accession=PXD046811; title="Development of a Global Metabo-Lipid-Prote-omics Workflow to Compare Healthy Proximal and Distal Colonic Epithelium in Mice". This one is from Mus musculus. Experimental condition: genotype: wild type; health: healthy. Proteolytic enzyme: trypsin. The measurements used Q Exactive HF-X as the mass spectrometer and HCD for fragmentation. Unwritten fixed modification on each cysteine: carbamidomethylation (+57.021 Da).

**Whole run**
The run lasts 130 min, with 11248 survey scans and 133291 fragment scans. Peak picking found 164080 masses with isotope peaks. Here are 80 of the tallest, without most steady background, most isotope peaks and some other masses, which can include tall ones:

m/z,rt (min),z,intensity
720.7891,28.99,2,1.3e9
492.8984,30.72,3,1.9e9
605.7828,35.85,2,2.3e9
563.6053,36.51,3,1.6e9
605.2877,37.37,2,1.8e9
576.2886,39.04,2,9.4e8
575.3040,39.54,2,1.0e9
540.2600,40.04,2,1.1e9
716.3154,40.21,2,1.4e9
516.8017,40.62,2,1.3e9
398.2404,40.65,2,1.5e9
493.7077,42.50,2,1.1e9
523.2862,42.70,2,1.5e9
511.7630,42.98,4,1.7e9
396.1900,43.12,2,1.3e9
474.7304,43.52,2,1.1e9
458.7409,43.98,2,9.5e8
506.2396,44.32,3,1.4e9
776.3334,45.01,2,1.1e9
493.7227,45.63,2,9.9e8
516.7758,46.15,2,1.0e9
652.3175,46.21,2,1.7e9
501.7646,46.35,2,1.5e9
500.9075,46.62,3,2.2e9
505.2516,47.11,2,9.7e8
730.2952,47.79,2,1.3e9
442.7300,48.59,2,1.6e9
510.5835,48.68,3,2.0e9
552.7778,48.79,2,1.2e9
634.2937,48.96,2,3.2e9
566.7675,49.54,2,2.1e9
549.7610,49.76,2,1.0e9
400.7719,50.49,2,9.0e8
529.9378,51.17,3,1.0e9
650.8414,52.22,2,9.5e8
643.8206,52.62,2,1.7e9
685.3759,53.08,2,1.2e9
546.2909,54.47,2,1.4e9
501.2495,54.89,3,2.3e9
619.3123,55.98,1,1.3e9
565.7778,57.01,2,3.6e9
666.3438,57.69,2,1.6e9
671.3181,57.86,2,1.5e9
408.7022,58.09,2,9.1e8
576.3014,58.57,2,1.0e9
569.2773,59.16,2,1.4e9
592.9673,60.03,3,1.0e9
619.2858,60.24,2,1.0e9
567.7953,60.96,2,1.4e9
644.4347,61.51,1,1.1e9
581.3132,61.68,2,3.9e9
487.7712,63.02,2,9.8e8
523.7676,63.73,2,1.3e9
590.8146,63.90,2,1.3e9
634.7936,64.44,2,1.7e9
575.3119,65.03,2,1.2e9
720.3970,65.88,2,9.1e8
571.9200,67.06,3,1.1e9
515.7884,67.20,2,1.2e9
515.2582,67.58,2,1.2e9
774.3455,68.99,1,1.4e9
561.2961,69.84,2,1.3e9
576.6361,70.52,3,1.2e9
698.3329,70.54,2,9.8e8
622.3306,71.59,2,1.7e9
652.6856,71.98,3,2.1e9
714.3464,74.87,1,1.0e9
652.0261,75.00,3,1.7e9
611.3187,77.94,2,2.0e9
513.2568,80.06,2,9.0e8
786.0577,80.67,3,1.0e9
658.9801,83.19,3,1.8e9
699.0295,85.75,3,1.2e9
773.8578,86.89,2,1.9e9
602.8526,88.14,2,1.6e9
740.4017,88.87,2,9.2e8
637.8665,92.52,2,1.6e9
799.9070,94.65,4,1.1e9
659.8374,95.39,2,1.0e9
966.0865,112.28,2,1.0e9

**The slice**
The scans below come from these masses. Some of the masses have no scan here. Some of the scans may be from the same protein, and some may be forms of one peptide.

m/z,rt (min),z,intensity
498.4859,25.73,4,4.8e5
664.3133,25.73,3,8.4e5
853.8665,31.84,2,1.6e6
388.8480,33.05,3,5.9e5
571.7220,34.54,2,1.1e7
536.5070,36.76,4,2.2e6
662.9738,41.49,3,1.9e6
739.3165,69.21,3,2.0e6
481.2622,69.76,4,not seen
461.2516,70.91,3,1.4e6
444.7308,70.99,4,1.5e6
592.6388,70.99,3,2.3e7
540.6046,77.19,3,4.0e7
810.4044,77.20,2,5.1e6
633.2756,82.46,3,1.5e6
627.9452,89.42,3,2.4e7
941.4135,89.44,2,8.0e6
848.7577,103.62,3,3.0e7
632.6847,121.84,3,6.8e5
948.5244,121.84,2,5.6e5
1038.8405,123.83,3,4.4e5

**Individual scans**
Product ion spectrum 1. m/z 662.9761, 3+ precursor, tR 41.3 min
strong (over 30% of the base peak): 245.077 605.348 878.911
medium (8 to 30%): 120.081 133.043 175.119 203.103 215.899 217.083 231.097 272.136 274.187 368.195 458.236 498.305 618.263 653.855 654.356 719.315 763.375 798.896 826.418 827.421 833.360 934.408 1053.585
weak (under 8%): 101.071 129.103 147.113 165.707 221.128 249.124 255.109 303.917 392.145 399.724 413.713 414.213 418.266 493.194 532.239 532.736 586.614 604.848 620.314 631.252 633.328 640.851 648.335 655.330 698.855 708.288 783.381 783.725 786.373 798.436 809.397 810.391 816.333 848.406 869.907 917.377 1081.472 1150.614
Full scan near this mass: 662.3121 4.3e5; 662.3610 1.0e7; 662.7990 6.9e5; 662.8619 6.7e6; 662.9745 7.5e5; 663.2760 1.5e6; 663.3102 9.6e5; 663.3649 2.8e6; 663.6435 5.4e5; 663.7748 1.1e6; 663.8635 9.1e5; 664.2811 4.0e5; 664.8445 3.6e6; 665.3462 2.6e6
ID: TECAETPRDEPPADGTLK
Confidence in the match: 90%
Could also be: n/a
Source protein: Serine/threonine-protein phosphatase 5 (Ppp5c, Q60676)
Fragment matches: 878.911 y16++; 203.103 a2; 798.896 y15++; 231.097 b2; 133.043 immonium C(cam); 763.375 y14++; 129.103 y1-H2O; 698.855 y13++; 869.907 y16-H2O++; 798.436 y8; 648.335 y12++; 147.113 y1; 418.266 y4; 399.724 y8++
Further peaks fit a co-eluting peptide: DEFTNTCPADR, 2+, precursor 663.28. Ions: 175.119 y1; 245.077 b2; 392.145 b3; 458.236 y4; 493.194 b4; 618.263 y5; 708.288 b6; 719.315 y6; 833.360 y7; 934.408 y8; 1081.472 y9

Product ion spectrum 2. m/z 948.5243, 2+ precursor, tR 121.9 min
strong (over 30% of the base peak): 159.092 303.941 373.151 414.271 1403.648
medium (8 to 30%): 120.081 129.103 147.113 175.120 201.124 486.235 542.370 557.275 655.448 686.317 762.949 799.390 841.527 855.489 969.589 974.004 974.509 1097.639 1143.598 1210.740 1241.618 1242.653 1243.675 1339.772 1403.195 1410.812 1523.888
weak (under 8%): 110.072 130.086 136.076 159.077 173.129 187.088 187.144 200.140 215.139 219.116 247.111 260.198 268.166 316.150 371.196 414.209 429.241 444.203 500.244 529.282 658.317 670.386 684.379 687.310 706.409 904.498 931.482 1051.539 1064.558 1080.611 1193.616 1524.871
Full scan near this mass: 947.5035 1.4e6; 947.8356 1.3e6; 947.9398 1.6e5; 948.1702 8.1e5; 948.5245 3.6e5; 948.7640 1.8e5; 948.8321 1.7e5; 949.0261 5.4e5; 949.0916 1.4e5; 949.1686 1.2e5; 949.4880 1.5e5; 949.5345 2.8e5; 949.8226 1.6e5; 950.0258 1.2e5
ID: DAWLAELQQWLKPGLK
Confidence in the match: 99%
Could also be: n/a
Source protein: Monocyte differentiation antigen CD14 (Cd14, P10810)
Fragment matches: 414.271 y4; 159.092 immonium W; 373.151 b3; 1410.812 y12; 542.370 y5; 486.235 b4; 1210.740 y10; 1097.639 y9; 841.527 y7; 129.103 y1-H2O; 686.317 b6; 557.275 b5; 799.390 b7; 1241.618 b10; 969.589 y8; 1339.772 y11; 855.489 y14++; 655.448 y6; 147.113 y1; 1523.888 y13; 1080.611 y9-NH3; 670.386 y11++; 159.077 a2; 130.086 y1-NH3; 260.198 y2; 268.166 internal PGL; 658.317 a6

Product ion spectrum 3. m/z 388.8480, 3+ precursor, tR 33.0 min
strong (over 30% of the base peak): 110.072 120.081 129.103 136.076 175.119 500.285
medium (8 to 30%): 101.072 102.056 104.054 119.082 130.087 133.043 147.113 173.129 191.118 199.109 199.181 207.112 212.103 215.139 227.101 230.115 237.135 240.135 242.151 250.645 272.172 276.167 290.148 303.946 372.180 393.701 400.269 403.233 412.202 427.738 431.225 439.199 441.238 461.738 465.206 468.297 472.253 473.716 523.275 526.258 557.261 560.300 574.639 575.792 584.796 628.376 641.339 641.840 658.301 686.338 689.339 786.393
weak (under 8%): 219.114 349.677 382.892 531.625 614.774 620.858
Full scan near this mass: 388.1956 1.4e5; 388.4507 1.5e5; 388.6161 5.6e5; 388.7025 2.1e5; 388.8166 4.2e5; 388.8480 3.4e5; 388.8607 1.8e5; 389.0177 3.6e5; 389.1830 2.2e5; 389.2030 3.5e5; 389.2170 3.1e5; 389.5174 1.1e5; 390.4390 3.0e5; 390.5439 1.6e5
ID: FACPECPKR
Confidence in the match: 99%
Could also be: n/a
Source protein: Transcription factor Sp1 (Sp1, O89090)
Fragment matches: 120.081 immonium F; 175.119 y1; 393.701 y6++; 786.393 y6; 191.118 a2; 560.300 y4; 133.043 immonium C(cam); 473.716 y7++; 102.056 immonium E; 689.339 y5; 465.206 y7-NH3++; 400.269 y3; 219.114 b2

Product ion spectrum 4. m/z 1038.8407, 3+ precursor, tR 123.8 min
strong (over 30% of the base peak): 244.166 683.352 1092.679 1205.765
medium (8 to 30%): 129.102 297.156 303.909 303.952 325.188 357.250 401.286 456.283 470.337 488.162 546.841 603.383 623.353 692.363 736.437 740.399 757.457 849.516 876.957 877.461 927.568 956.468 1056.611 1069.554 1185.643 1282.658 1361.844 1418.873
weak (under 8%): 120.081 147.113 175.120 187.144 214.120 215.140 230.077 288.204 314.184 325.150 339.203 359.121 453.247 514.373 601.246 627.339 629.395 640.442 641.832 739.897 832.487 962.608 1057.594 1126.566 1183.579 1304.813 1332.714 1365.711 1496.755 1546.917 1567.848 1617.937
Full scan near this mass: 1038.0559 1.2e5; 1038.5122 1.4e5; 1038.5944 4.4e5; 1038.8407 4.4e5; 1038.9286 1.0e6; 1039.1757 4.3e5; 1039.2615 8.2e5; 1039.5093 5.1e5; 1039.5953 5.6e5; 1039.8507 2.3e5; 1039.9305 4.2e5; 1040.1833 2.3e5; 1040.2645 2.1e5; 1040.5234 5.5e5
ID: DKIVPFYSGGNCVTDEFEEGIQDIILR
Confidence in the match: 90%
Could also be: n/a
Source protein: BAG family molecular chaperone regulator 5 (Bag5, Q8CI32)
Fragment matches: 927.568 y8; 456.283 b4; 757.457 y6; 1185.643 y10; 401.286 y3; 1056.611 y9; 629.395 y5; 175.120 y1; 1332.714 y11; 120.081 immonium F; 288.204 y2; 514.373 y4; 339.203 b3-H2O
Further peaks fit a co-eluting peptide: NDEELNKLLGGVTIAQGGVLPNIQAVLLPK, 3+, precursor 1038.59. Ions: 147.113 y1; 230.077 b2; 244.166 y2; 357.250 y3; 359.121 b3; 470.337 y4; 488.162 b4; 601.246 b5; 640.442 y6; 956.468 b8; 1069.554 b9; 1092.679 y10; 1205.765 y11; 1282.658 b12; 1418.873 y14

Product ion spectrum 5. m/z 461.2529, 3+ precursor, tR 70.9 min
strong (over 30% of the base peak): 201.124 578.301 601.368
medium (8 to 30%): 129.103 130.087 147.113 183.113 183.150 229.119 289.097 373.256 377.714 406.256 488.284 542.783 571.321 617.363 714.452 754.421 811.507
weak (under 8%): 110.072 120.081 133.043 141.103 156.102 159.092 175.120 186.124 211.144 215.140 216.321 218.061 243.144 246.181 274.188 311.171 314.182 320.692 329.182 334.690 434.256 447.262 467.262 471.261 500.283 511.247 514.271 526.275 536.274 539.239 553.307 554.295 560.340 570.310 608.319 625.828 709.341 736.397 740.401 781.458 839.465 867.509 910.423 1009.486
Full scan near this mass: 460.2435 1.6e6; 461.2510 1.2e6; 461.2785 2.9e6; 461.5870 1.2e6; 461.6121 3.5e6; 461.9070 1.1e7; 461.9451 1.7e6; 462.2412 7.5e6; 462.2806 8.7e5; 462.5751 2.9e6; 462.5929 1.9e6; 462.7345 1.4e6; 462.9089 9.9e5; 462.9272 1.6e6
ID: LEDGKVTITFMK
Confidence in the match: 90%
Could also be: n/a
Source protein: Serine/threonine-protein phosphatase 5 (Ppp5c, Q60676)
Fragment matches: 129.103 y1-H2O; 147.113 y1; 130.087 y1-NH3; 215.140 a2; 740.401 y6; 120.081 immonium F; 311.171 y5-H2O++; 625.828 y11-H2O++; 526.275 y4; 839.465 y7; 570.310 y10++
Further peaks fit a co-eluting peptide: NKTGVAPIIDVVR, 3+, precursor 461.28. Ions: 175.120 y1; 243.144 b2; 274.188 y2; 373.256 y3; 488.284 y4; 500.283 b5; 571.321 b6; 601.368 y5; 714.452 y6; 781.458 b8; 811.507 y7

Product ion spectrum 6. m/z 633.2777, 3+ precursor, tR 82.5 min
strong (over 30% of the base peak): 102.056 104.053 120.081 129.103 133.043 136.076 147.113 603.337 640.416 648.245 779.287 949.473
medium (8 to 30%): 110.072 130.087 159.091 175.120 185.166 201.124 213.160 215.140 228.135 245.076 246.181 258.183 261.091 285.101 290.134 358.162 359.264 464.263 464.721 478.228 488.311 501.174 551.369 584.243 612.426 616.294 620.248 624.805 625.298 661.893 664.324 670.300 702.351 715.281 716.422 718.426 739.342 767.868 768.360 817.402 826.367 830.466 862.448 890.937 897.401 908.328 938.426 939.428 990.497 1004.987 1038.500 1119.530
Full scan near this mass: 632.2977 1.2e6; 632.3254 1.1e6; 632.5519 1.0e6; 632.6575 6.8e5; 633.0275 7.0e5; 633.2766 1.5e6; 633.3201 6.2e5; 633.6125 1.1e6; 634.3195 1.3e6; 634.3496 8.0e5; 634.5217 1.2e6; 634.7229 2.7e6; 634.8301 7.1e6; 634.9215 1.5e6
ID: HM[Oxidation]SEFMECNLDELVK
Confidence in the match: 99%
Could also be: n/a
Source protein: Proteasome subunit alpha type-1 (Psma1, Q9R1P4)
Fragment matches: 648.245 b5; 120.081 immonium F; 104.053 immonium M; 129.103 y1-H2O; 147.113 y1; 102.056 immonium E; 133.043 immonium C(cam); 779.287 b6; 603.337 y5; 110.072 immonium H; 501.174 b4; 228.135 internal NL; 830.466 y7; 990.497 y8; 908.328 b7; 130.087 y1-NH3; 716.422 y6; 358.162 internal LDE; 185.166 internal LV-CO; 213.160 internal LV; 285.101 b2; 488.311 y4; 1119.530 y9; 246.181 y2; 620.248 a5; 261.091 internal ME; 584.243 b5-CH4SO; 245.076 internal DE; 359.264 y3

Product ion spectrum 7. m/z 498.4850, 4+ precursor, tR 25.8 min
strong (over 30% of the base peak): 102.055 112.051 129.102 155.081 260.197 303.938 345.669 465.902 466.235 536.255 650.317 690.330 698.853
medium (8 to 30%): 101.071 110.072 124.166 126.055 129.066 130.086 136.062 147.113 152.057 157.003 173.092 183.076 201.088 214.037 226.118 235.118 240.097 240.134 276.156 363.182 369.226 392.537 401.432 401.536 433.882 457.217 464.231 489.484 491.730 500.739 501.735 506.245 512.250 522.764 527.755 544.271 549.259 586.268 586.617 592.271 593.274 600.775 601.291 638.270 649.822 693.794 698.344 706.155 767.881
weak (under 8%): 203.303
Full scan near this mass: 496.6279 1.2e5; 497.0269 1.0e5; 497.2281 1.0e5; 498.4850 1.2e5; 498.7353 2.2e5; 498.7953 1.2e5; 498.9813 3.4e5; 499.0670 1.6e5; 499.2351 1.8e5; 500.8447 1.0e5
ID: KREQEAEEAETPSTEEK
Confidence in the match: 99%
Could also be: n/a
Source protein: m7GpppX diphosphatase (Dcps, Q9DAR7)
Fragment matches: 690.330 y6; 102.055 immonium E; 345.669 y6++; 129.102 y1-H2O; 536.255 b9++; 600.775 b10++; 500.739 b8++; 593.274 y5; 147.113 y1; 130.086 y1-NH3; 101.071 immonium Q; 276.156 y2; 506.245 y4; 491.730 b8-H2O++; 592.271 b10-NH3++; 363.182 b6-NH3++

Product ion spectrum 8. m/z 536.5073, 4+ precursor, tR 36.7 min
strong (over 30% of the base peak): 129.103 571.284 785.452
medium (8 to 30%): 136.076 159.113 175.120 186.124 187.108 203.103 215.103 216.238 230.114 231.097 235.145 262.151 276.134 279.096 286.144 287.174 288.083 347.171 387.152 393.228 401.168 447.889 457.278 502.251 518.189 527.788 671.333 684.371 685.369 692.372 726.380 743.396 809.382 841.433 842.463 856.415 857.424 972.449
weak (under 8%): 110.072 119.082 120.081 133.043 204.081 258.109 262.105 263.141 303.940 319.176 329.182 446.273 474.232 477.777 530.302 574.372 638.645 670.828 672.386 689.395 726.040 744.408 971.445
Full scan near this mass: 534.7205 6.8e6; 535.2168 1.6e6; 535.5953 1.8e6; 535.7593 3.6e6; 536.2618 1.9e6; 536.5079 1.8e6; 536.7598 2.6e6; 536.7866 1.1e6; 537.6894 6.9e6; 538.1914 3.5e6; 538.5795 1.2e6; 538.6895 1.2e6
Against scan 1, the neutral mass is about 156.09 Da heavier. Recurring here: that scan's b2. Shifted by that mass, divided by the ion's charge: that scan's y4 to 574.372 (y5 here), y8++ to 477.777 (y9++ here), y12++ to 726.380 (y13++ here), y14++ to 841.433 (y15++ here).
ID: TECAETPRDEPPADGTLKR
Confidence in the match: 90%
Could also be: n/a
Source protein: Serine/threonine-protein phosphatase 5 (Ppp5c, Q60676)
Fragment matches: 203.103 a2; 231.097 b2; 175.120 y1; 743.396 y7-NH3; 841.433 y15++; 726.380 y13++; 133.043 immonium C(cam); 477.777 y9++; 574.372 y5; 689.395 y6
Further peaks fit a co-eluting peptide: VDGDLPPDSR, 2+, precursor 535.76. Ions: 215.103 b2; 262.151 y2; 387.152 b4; 474.232 y4; 571.284 y5; 684.371 y6; 856.415 y8; 971.445 y9

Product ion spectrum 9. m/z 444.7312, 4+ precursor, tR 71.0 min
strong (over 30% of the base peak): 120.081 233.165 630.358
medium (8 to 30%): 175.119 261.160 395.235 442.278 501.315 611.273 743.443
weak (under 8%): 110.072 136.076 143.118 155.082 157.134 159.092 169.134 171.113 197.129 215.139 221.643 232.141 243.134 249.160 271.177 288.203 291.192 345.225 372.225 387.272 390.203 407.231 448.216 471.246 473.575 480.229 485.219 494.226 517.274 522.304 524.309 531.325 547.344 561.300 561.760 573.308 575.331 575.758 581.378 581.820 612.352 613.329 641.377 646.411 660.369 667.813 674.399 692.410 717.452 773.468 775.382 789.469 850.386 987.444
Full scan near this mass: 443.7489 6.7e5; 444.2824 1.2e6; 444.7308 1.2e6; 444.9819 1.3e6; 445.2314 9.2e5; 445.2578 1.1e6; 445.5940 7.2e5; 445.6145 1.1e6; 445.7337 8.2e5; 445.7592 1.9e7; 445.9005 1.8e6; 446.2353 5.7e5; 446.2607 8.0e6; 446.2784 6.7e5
ID: RQWYESHYALPLGR
Confidence in the match: 99%
Could also be: n/a
Source protein: Small ribosomal subunit protein eS8 (Rps8, P62242)
Fragment matches: 395.235 y7++; 442.278 y4; 175.119 y1; 611.273 b9++; 232.141 y2; 136.076 immonium Y; 494.226 b7++; 575.758 b8++; 221.643 y4++; 345.225 y3; 110.072 immonium H; 789.469 y7; 850.386 b6; 485.219 b7-H2O++; 471.246 b3; 159.092 immonium W; 667.813 b10++; 987.444 b7

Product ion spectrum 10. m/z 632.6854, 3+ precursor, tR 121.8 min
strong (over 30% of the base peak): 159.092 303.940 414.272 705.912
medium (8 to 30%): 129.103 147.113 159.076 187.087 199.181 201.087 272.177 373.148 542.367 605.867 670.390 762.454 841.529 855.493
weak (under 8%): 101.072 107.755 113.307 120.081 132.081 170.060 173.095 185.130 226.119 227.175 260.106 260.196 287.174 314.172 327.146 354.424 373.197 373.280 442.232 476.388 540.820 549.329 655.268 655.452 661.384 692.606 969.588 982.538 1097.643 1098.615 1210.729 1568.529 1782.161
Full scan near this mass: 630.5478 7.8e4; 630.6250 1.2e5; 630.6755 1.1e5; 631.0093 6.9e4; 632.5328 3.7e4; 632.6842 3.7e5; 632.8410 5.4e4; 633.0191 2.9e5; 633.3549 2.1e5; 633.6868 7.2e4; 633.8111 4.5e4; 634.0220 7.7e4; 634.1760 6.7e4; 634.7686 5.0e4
Same neutral mass as scan 2, at another charge and at about the same time. The peaks in common include that scan's y5, y6, y7, y8, y9, y10, y11++ and y14++.
ID: DAWLAELQQWLKPGLK
Confidence in the match: 99%
Could also be: n/a
Source protein: Monocyte differentiation antigen CD14 (Cd14, P10810)
Fragment matches: 159.092 immonium W; 705.912 y12++; 414.272 y4; 373.148 b3; 159.076 a2; 762.454 y13++; 670.390 y11++; 542.367 y5; 605.867 y10++; 129.103 y1-H2O; 855.493 y14++; 201.087 internal AE; 841.529 y7; 147.113 y1; 540.820 y9-NH3++; 314.172 internal LAE; 655.452 y6; 969.588 y8; 185.130 internal LA; 1097.643 y9; 1210.729 y10; 549.329 y9++; 260.196 y2; 661.384 y11-H2O++; 442.232 internal AELQ; 101.072 immonium Q

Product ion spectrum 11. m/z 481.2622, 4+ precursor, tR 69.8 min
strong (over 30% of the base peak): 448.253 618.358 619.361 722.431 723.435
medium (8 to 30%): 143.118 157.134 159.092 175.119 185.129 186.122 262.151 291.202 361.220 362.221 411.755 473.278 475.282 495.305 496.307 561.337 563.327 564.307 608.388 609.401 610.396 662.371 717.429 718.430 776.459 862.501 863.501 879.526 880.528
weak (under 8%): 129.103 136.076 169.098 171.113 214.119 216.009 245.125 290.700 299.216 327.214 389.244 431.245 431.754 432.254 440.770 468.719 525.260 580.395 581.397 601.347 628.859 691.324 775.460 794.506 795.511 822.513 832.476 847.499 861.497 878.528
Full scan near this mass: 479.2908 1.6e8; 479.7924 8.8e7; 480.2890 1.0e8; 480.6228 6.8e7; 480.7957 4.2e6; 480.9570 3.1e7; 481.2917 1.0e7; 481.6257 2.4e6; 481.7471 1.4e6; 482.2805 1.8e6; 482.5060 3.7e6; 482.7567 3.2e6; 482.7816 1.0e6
ID: LKNLGAYIIDSDHLGHR
Confidence in the match: 60%
Could also be: n/a
Source protein: Bifunctional coenzyme A synthase (Coasy, Q9DBL7), if the peptide is right
Fragment matches: 175.119 y1; 136.076 immonium Y; 525.260 y9++; 468.719 y8++

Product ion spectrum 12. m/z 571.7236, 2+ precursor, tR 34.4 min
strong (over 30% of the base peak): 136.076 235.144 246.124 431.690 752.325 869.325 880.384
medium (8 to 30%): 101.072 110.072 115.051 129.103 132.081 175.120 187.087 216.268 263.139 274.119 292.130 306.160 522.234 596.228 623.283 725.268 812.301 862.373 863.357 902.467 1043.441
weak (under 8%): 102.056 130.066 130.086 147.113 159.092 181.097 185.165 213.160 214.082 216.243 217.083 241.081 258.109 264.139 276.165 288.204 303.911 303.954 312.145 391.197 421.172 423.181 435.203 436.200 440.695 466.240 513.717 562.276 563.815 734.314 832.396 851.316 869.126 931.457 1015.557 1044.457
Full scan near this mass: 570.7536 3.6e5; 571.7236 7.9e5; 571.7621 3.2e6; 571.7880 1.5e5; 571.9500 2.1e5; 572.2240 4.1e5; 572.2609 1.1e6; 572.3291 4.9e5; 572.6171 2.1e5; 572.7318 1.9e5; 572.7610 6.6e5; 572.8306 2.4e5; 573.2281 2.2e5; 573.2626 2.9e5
ID: SWGSECCTR
Confidence in the match: 99%
Could also be: n/a
Source protein: Small ribosomal subunit protein eS8 (Rps8, P62242)
Fragment matches: 869.325 y7; 246.124 a2; 274.119 b2; 175.120 y1; 596.228 y4; 812.301 y6; 725.268 y5; 436.200 y3; 276.165 y2; 851.316 y7-H2O; 159.092 immonium W; 102.056 immonium E

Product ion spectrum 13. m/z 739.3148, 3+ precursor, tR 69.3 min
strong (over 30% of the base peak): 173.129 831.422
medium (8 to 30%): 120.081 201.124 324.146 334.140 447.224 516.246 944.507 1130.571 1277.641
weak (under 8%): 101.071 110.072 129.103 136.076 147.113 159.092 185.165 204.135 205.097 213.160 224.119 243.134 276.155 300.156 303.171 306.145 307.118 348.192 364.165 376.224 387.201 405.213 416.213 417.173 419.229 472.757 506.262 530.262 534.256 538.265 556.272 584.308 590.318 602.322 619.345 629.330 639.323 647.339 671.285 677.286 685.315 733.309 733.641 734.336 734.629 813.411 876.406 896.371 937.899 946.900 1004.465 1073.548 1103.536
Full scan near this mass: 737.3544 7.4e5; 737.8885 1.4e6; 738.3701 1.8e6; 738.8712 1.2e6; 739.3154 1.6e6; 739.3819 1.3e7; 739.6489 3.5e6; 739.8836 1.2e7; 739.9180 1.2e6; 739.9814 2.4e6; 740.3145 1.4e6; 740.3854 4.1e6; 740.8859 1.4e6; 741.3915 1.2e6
ID: WHTGERPFMCNWSYCGK
Confidence in the match: 90%
Could also be: n/a
Source protein: Transcription factor Sp1 (Sp1, O89090)
Fragment matches: 120.081 immonium F; 324.146 b2; 946.900 y15++; 733.641 prec-NH3+++; 136.076 immonium Y; 110.072 immonium H; 129.103 y1-H2O; 147.113 y1; 159.092 immonium W; 677.286 y16+++; 733.309 prec-H2O+++; 204.135 y2; 364.165 y3; 896.371 y14++; 937.899 y15-H2O++
Further peaks fit a co-eluting peptide: TVFGELPSGGGTVEK, 2+, precursor 739.38. Ions: 201.124 b2; 276.155 y2; 348.192 b3; 405.213 b4; 534.256 b5; 590.318 y6; 647.339 b6; 831.422 b8; 944.507 y10; 1073.548 y11; 1103.536 b12; 1130.571 y12; 1277.641 y13

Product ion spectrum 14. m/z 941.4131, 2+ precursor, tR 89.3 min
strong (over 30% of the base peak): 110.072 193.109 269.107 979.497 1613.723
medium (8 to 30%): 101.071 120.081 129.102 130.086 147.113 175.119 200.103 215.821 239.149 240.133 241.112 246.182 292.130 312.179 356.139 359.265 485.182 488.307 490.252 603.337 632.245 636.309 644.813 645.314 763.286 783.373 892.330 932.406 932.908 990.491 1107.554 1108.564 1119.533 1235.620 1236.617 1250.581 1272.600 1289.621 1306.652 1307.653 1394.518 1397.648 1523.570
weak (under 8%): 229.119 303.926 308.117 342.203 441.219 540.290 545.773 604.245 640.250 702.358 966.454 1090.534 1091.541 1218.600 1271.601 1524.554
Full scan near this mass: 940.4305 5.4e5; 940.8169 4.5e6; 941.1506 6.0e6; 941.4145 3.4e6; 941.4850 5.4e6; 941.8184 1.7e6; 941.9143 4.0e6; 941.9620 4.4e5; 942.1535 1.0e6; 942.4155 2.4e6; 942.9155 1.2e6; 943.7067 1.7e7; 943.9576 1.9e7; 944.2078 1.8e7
Compared with scan 6, this peptide measures about 16.00 Da lighter. Shared peaks include scan 6's y1, y2, y3, y4, y5, y8 and y9. Moved by the same mass: scan 6's b2 to 269.107, b4 to 485.182, b5 to 632.245, b6 to 763.286, b7 to 892.330.
ID: HMSEFMECNLDELVK
Confidence in the match: 99%
Could also be: n/a
Source protein: Proteasome subunit alpha type-1 (Psma1, Q9R1P4)
Fragment matches: 269.107 b2; 110.072 immonium H; 1613.723 y13; 147.113 y1; 129.102 y1-H2O; 241.112 a2; 632.245 b5; 932.908 prec-NH3++; 763.286 b6; 488.307 y4; 246.182 y2; 892.330 b7; 485.182 b4; 932.406 prec-H2O++; 1250.581 y10; 1119.533 y9; 990.491 y8; 1397.648 y11; 130.086 y1-NH3; 120.081 immonium F; 1523.570 b12; 359.265 y3; 1394.518 b11; 356.139 b3; 603.337 y5; 229.119 internal LD; 640.250 b10++; 342.203 internal ELV
Further peaks fit a co-eluting peptide: QKEVNENFAIDLIAQQPVNEVEHR, 3+, precursor 940.82. Ions: 175.119 y1; 312.179 y2; 441.219 y3; 540.290 y4; 783.373 y6; 979.497 y8; 1107.554 y9; 1235.620 y10; 1306.652 y11

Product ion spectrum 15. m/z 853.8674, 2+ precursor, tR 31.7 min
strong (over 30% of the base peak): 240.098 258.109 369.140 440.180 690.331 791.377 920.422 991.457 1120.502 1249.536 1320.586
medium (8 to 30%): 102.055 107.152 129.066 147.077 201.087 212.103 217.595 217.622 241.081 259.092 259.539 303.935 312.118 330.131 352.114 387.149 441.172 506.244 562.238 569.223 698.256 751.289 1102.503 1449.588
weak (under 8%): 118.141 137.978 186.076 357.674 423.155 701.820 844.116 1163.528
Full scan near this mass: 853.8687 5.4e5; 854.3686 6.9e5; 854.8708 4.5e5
ID: EQEAEEAETPSTEEK
Confidence in the match: 99%
Could also be: n/a
Source protein: m7GpppX diphosphatase (Dcps, Q9DAR7)
Fragment matches: 690.331 y6; 240.098 b2-H2O; 369.140 b3-H2O; 991.457 y9; 1120.502 y10; 791.377 y7; 440.180 b4-H2O; 920.422 y8; 1320.586 y12; 1249.536 y11; 258.109 b2; 330.131 internal EAE; 241.081 b2-NH3; 201.087 internal EA; 387.149 b3; 569.223 b5-H2O; 102.055 a1; 312.118 internal EAE-H2O; 1102.503 y10-H2O; 259.092 internal EE; 506.244 y4; 698.256 b6-H2O

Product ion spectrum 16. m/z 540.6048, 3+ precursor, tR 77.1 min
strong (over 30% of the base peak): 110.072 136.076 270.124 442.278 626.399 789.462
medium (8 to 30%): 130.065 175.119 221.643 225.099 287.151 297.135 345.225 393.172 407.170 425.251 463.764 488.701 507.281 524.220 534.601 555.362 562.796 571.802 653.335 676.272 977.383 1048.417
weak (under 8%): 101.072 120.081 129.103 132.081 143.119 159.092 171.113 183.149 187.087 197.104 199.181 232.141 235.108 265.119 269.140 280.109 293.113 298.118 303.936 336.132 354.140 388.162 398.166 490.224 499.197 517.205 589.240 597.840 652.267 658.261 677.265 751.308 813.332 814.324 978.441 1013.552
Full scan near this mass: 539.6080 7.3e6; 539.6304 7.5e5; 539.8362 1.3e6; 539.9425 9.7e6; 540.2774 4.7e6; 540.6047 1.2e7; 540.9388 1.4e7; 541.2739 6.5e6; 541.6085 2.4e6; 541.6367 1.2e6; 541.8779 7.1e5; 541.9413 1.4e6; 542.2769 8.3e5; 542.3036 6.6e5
Against scan 9, the neutral mass is about 156.10 Da lighter. Recurring here: scan 9's y1, y2, y3, y4, y4++ and y7.
ID: QWYESHYALPLGR
Confidence in the match: 99%
Could also be: n/a
Source protein: Small ribosomal subunit protein eS8 (Rps8, P62242)
Fragment matches: 442.278 y4; 136.076 immonium Y; 626.399 y6; 789.462 y7; 110.072 immonium H; 407.170 b6-H2O++; 555.362 y5; 221.643 y4++; 653.335 y11++; 524.220 b8-H2O++; 534.601 prec-H2O+++; 488.701 b7-H2O++; 225.099 internal SH; 463.764 y8++; 507.281 y9++; 287.151 a2; 175.119 y1; 345.225 y3; 1048.417 b8-NH3; 676.272 b5-H2O; 571.802 y10++; 977.383 b7-NH3; 562.796 y10-H2O++; 297.135 b2-H2O; 425.251 y4-NH3; 298.118 b2-NH3; 814.324 b6-NH3; 101.072 a1; 517.205 internal YESH; 171.113 internal LG; 813.332 b6-H2O; 232.141 y2; 293.113 internal YE; 589.240 b4-H2O; 143.119 internal LG-CO; 336.132 internal ESH-H2O; 159.092 immonium W; 388.162 internal SHY; 197.104 internal SH-CO; 354.140 internal ESH; 265.119 internal YE-CO; 1013.552 y9; 235.108 internal YA

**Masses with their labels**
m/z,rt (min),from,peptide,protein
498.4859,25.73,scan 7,KREQEAEEAETPSTEEK,Dcps
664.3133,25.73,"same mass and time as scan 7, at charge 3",KREQEAEEAETPSTEEK,Dcps
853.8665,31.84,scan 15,EQEAEEAETPSTEEK,Dcps
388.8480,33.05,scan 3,FACPECPKR,Sp1
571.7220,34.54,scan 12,SWGSECCTR,Rps8
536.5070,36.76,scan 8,TECAETPRDEPPADGTLKR,Ppp5c
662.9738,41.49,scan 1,TECAETPRDEPPADGTLK,Ppp5c
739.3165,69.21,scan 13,WHTGERPFMCNWSYCGK,Sp1
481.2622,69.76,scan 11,LKNLGAYIIDSDHLGHR (uncertain),"Coasy, if the peptide is right"
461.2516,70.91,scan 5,LEDGKVTITFMK,Ppp5c
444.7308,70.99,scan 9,RQWYESHYALPLGR,Rps8
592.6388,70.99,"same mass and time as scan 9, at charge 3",RQWYESHYALPLGR,Rps8
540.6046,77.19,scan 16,QWYESHYALPLGR,Rps8
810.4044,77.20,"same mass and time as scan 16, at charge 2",QWYESHYALPLGR,Rps8
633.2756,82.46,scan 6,HM[Oxidation]SEFMECNLDELVK,Psma1
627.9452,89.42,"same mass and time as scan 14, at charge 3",HMSEFMECNLDELVK,Psma1
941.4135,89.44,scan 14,HMSEFMECNLDELVK,Psma1
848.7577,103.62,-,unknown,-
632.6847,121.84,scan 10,DAWLAELQQWLKPGLK,Cd14
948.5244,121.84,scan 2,DAWLAELQQWLKPGLK,Cd14
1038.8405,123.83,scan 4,DKIVPFYSGGNCVTDEFEEGIQDIILR,Bag5

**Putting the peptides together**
- Scans 1, 5 and 8: 3 peptides of Serine/threonine-protein phosphatase 5 (Ppp5c, Q60676). These scans cover residues 9-27 and 181-192 of its 499 residues.
- Scans 3 and 13: 2 peptides of Transcription factor Sp1 (Sp1, O89090). These scans cover residues 650-666 and 687-695 of its 784 residues.
- Scans 7 and 15: 2 peptides of m7GpppX diphosphatase (Dcps, Q9DAR7). These scans cover residues 11-27 of its 338 residues.
- Scans 9, 12 and 16: 3 peptides of Small ribosomal subunit protein eS8 (Rps8, P62242). These scans cover residues 66-74 and 110-123 of its 208 residues.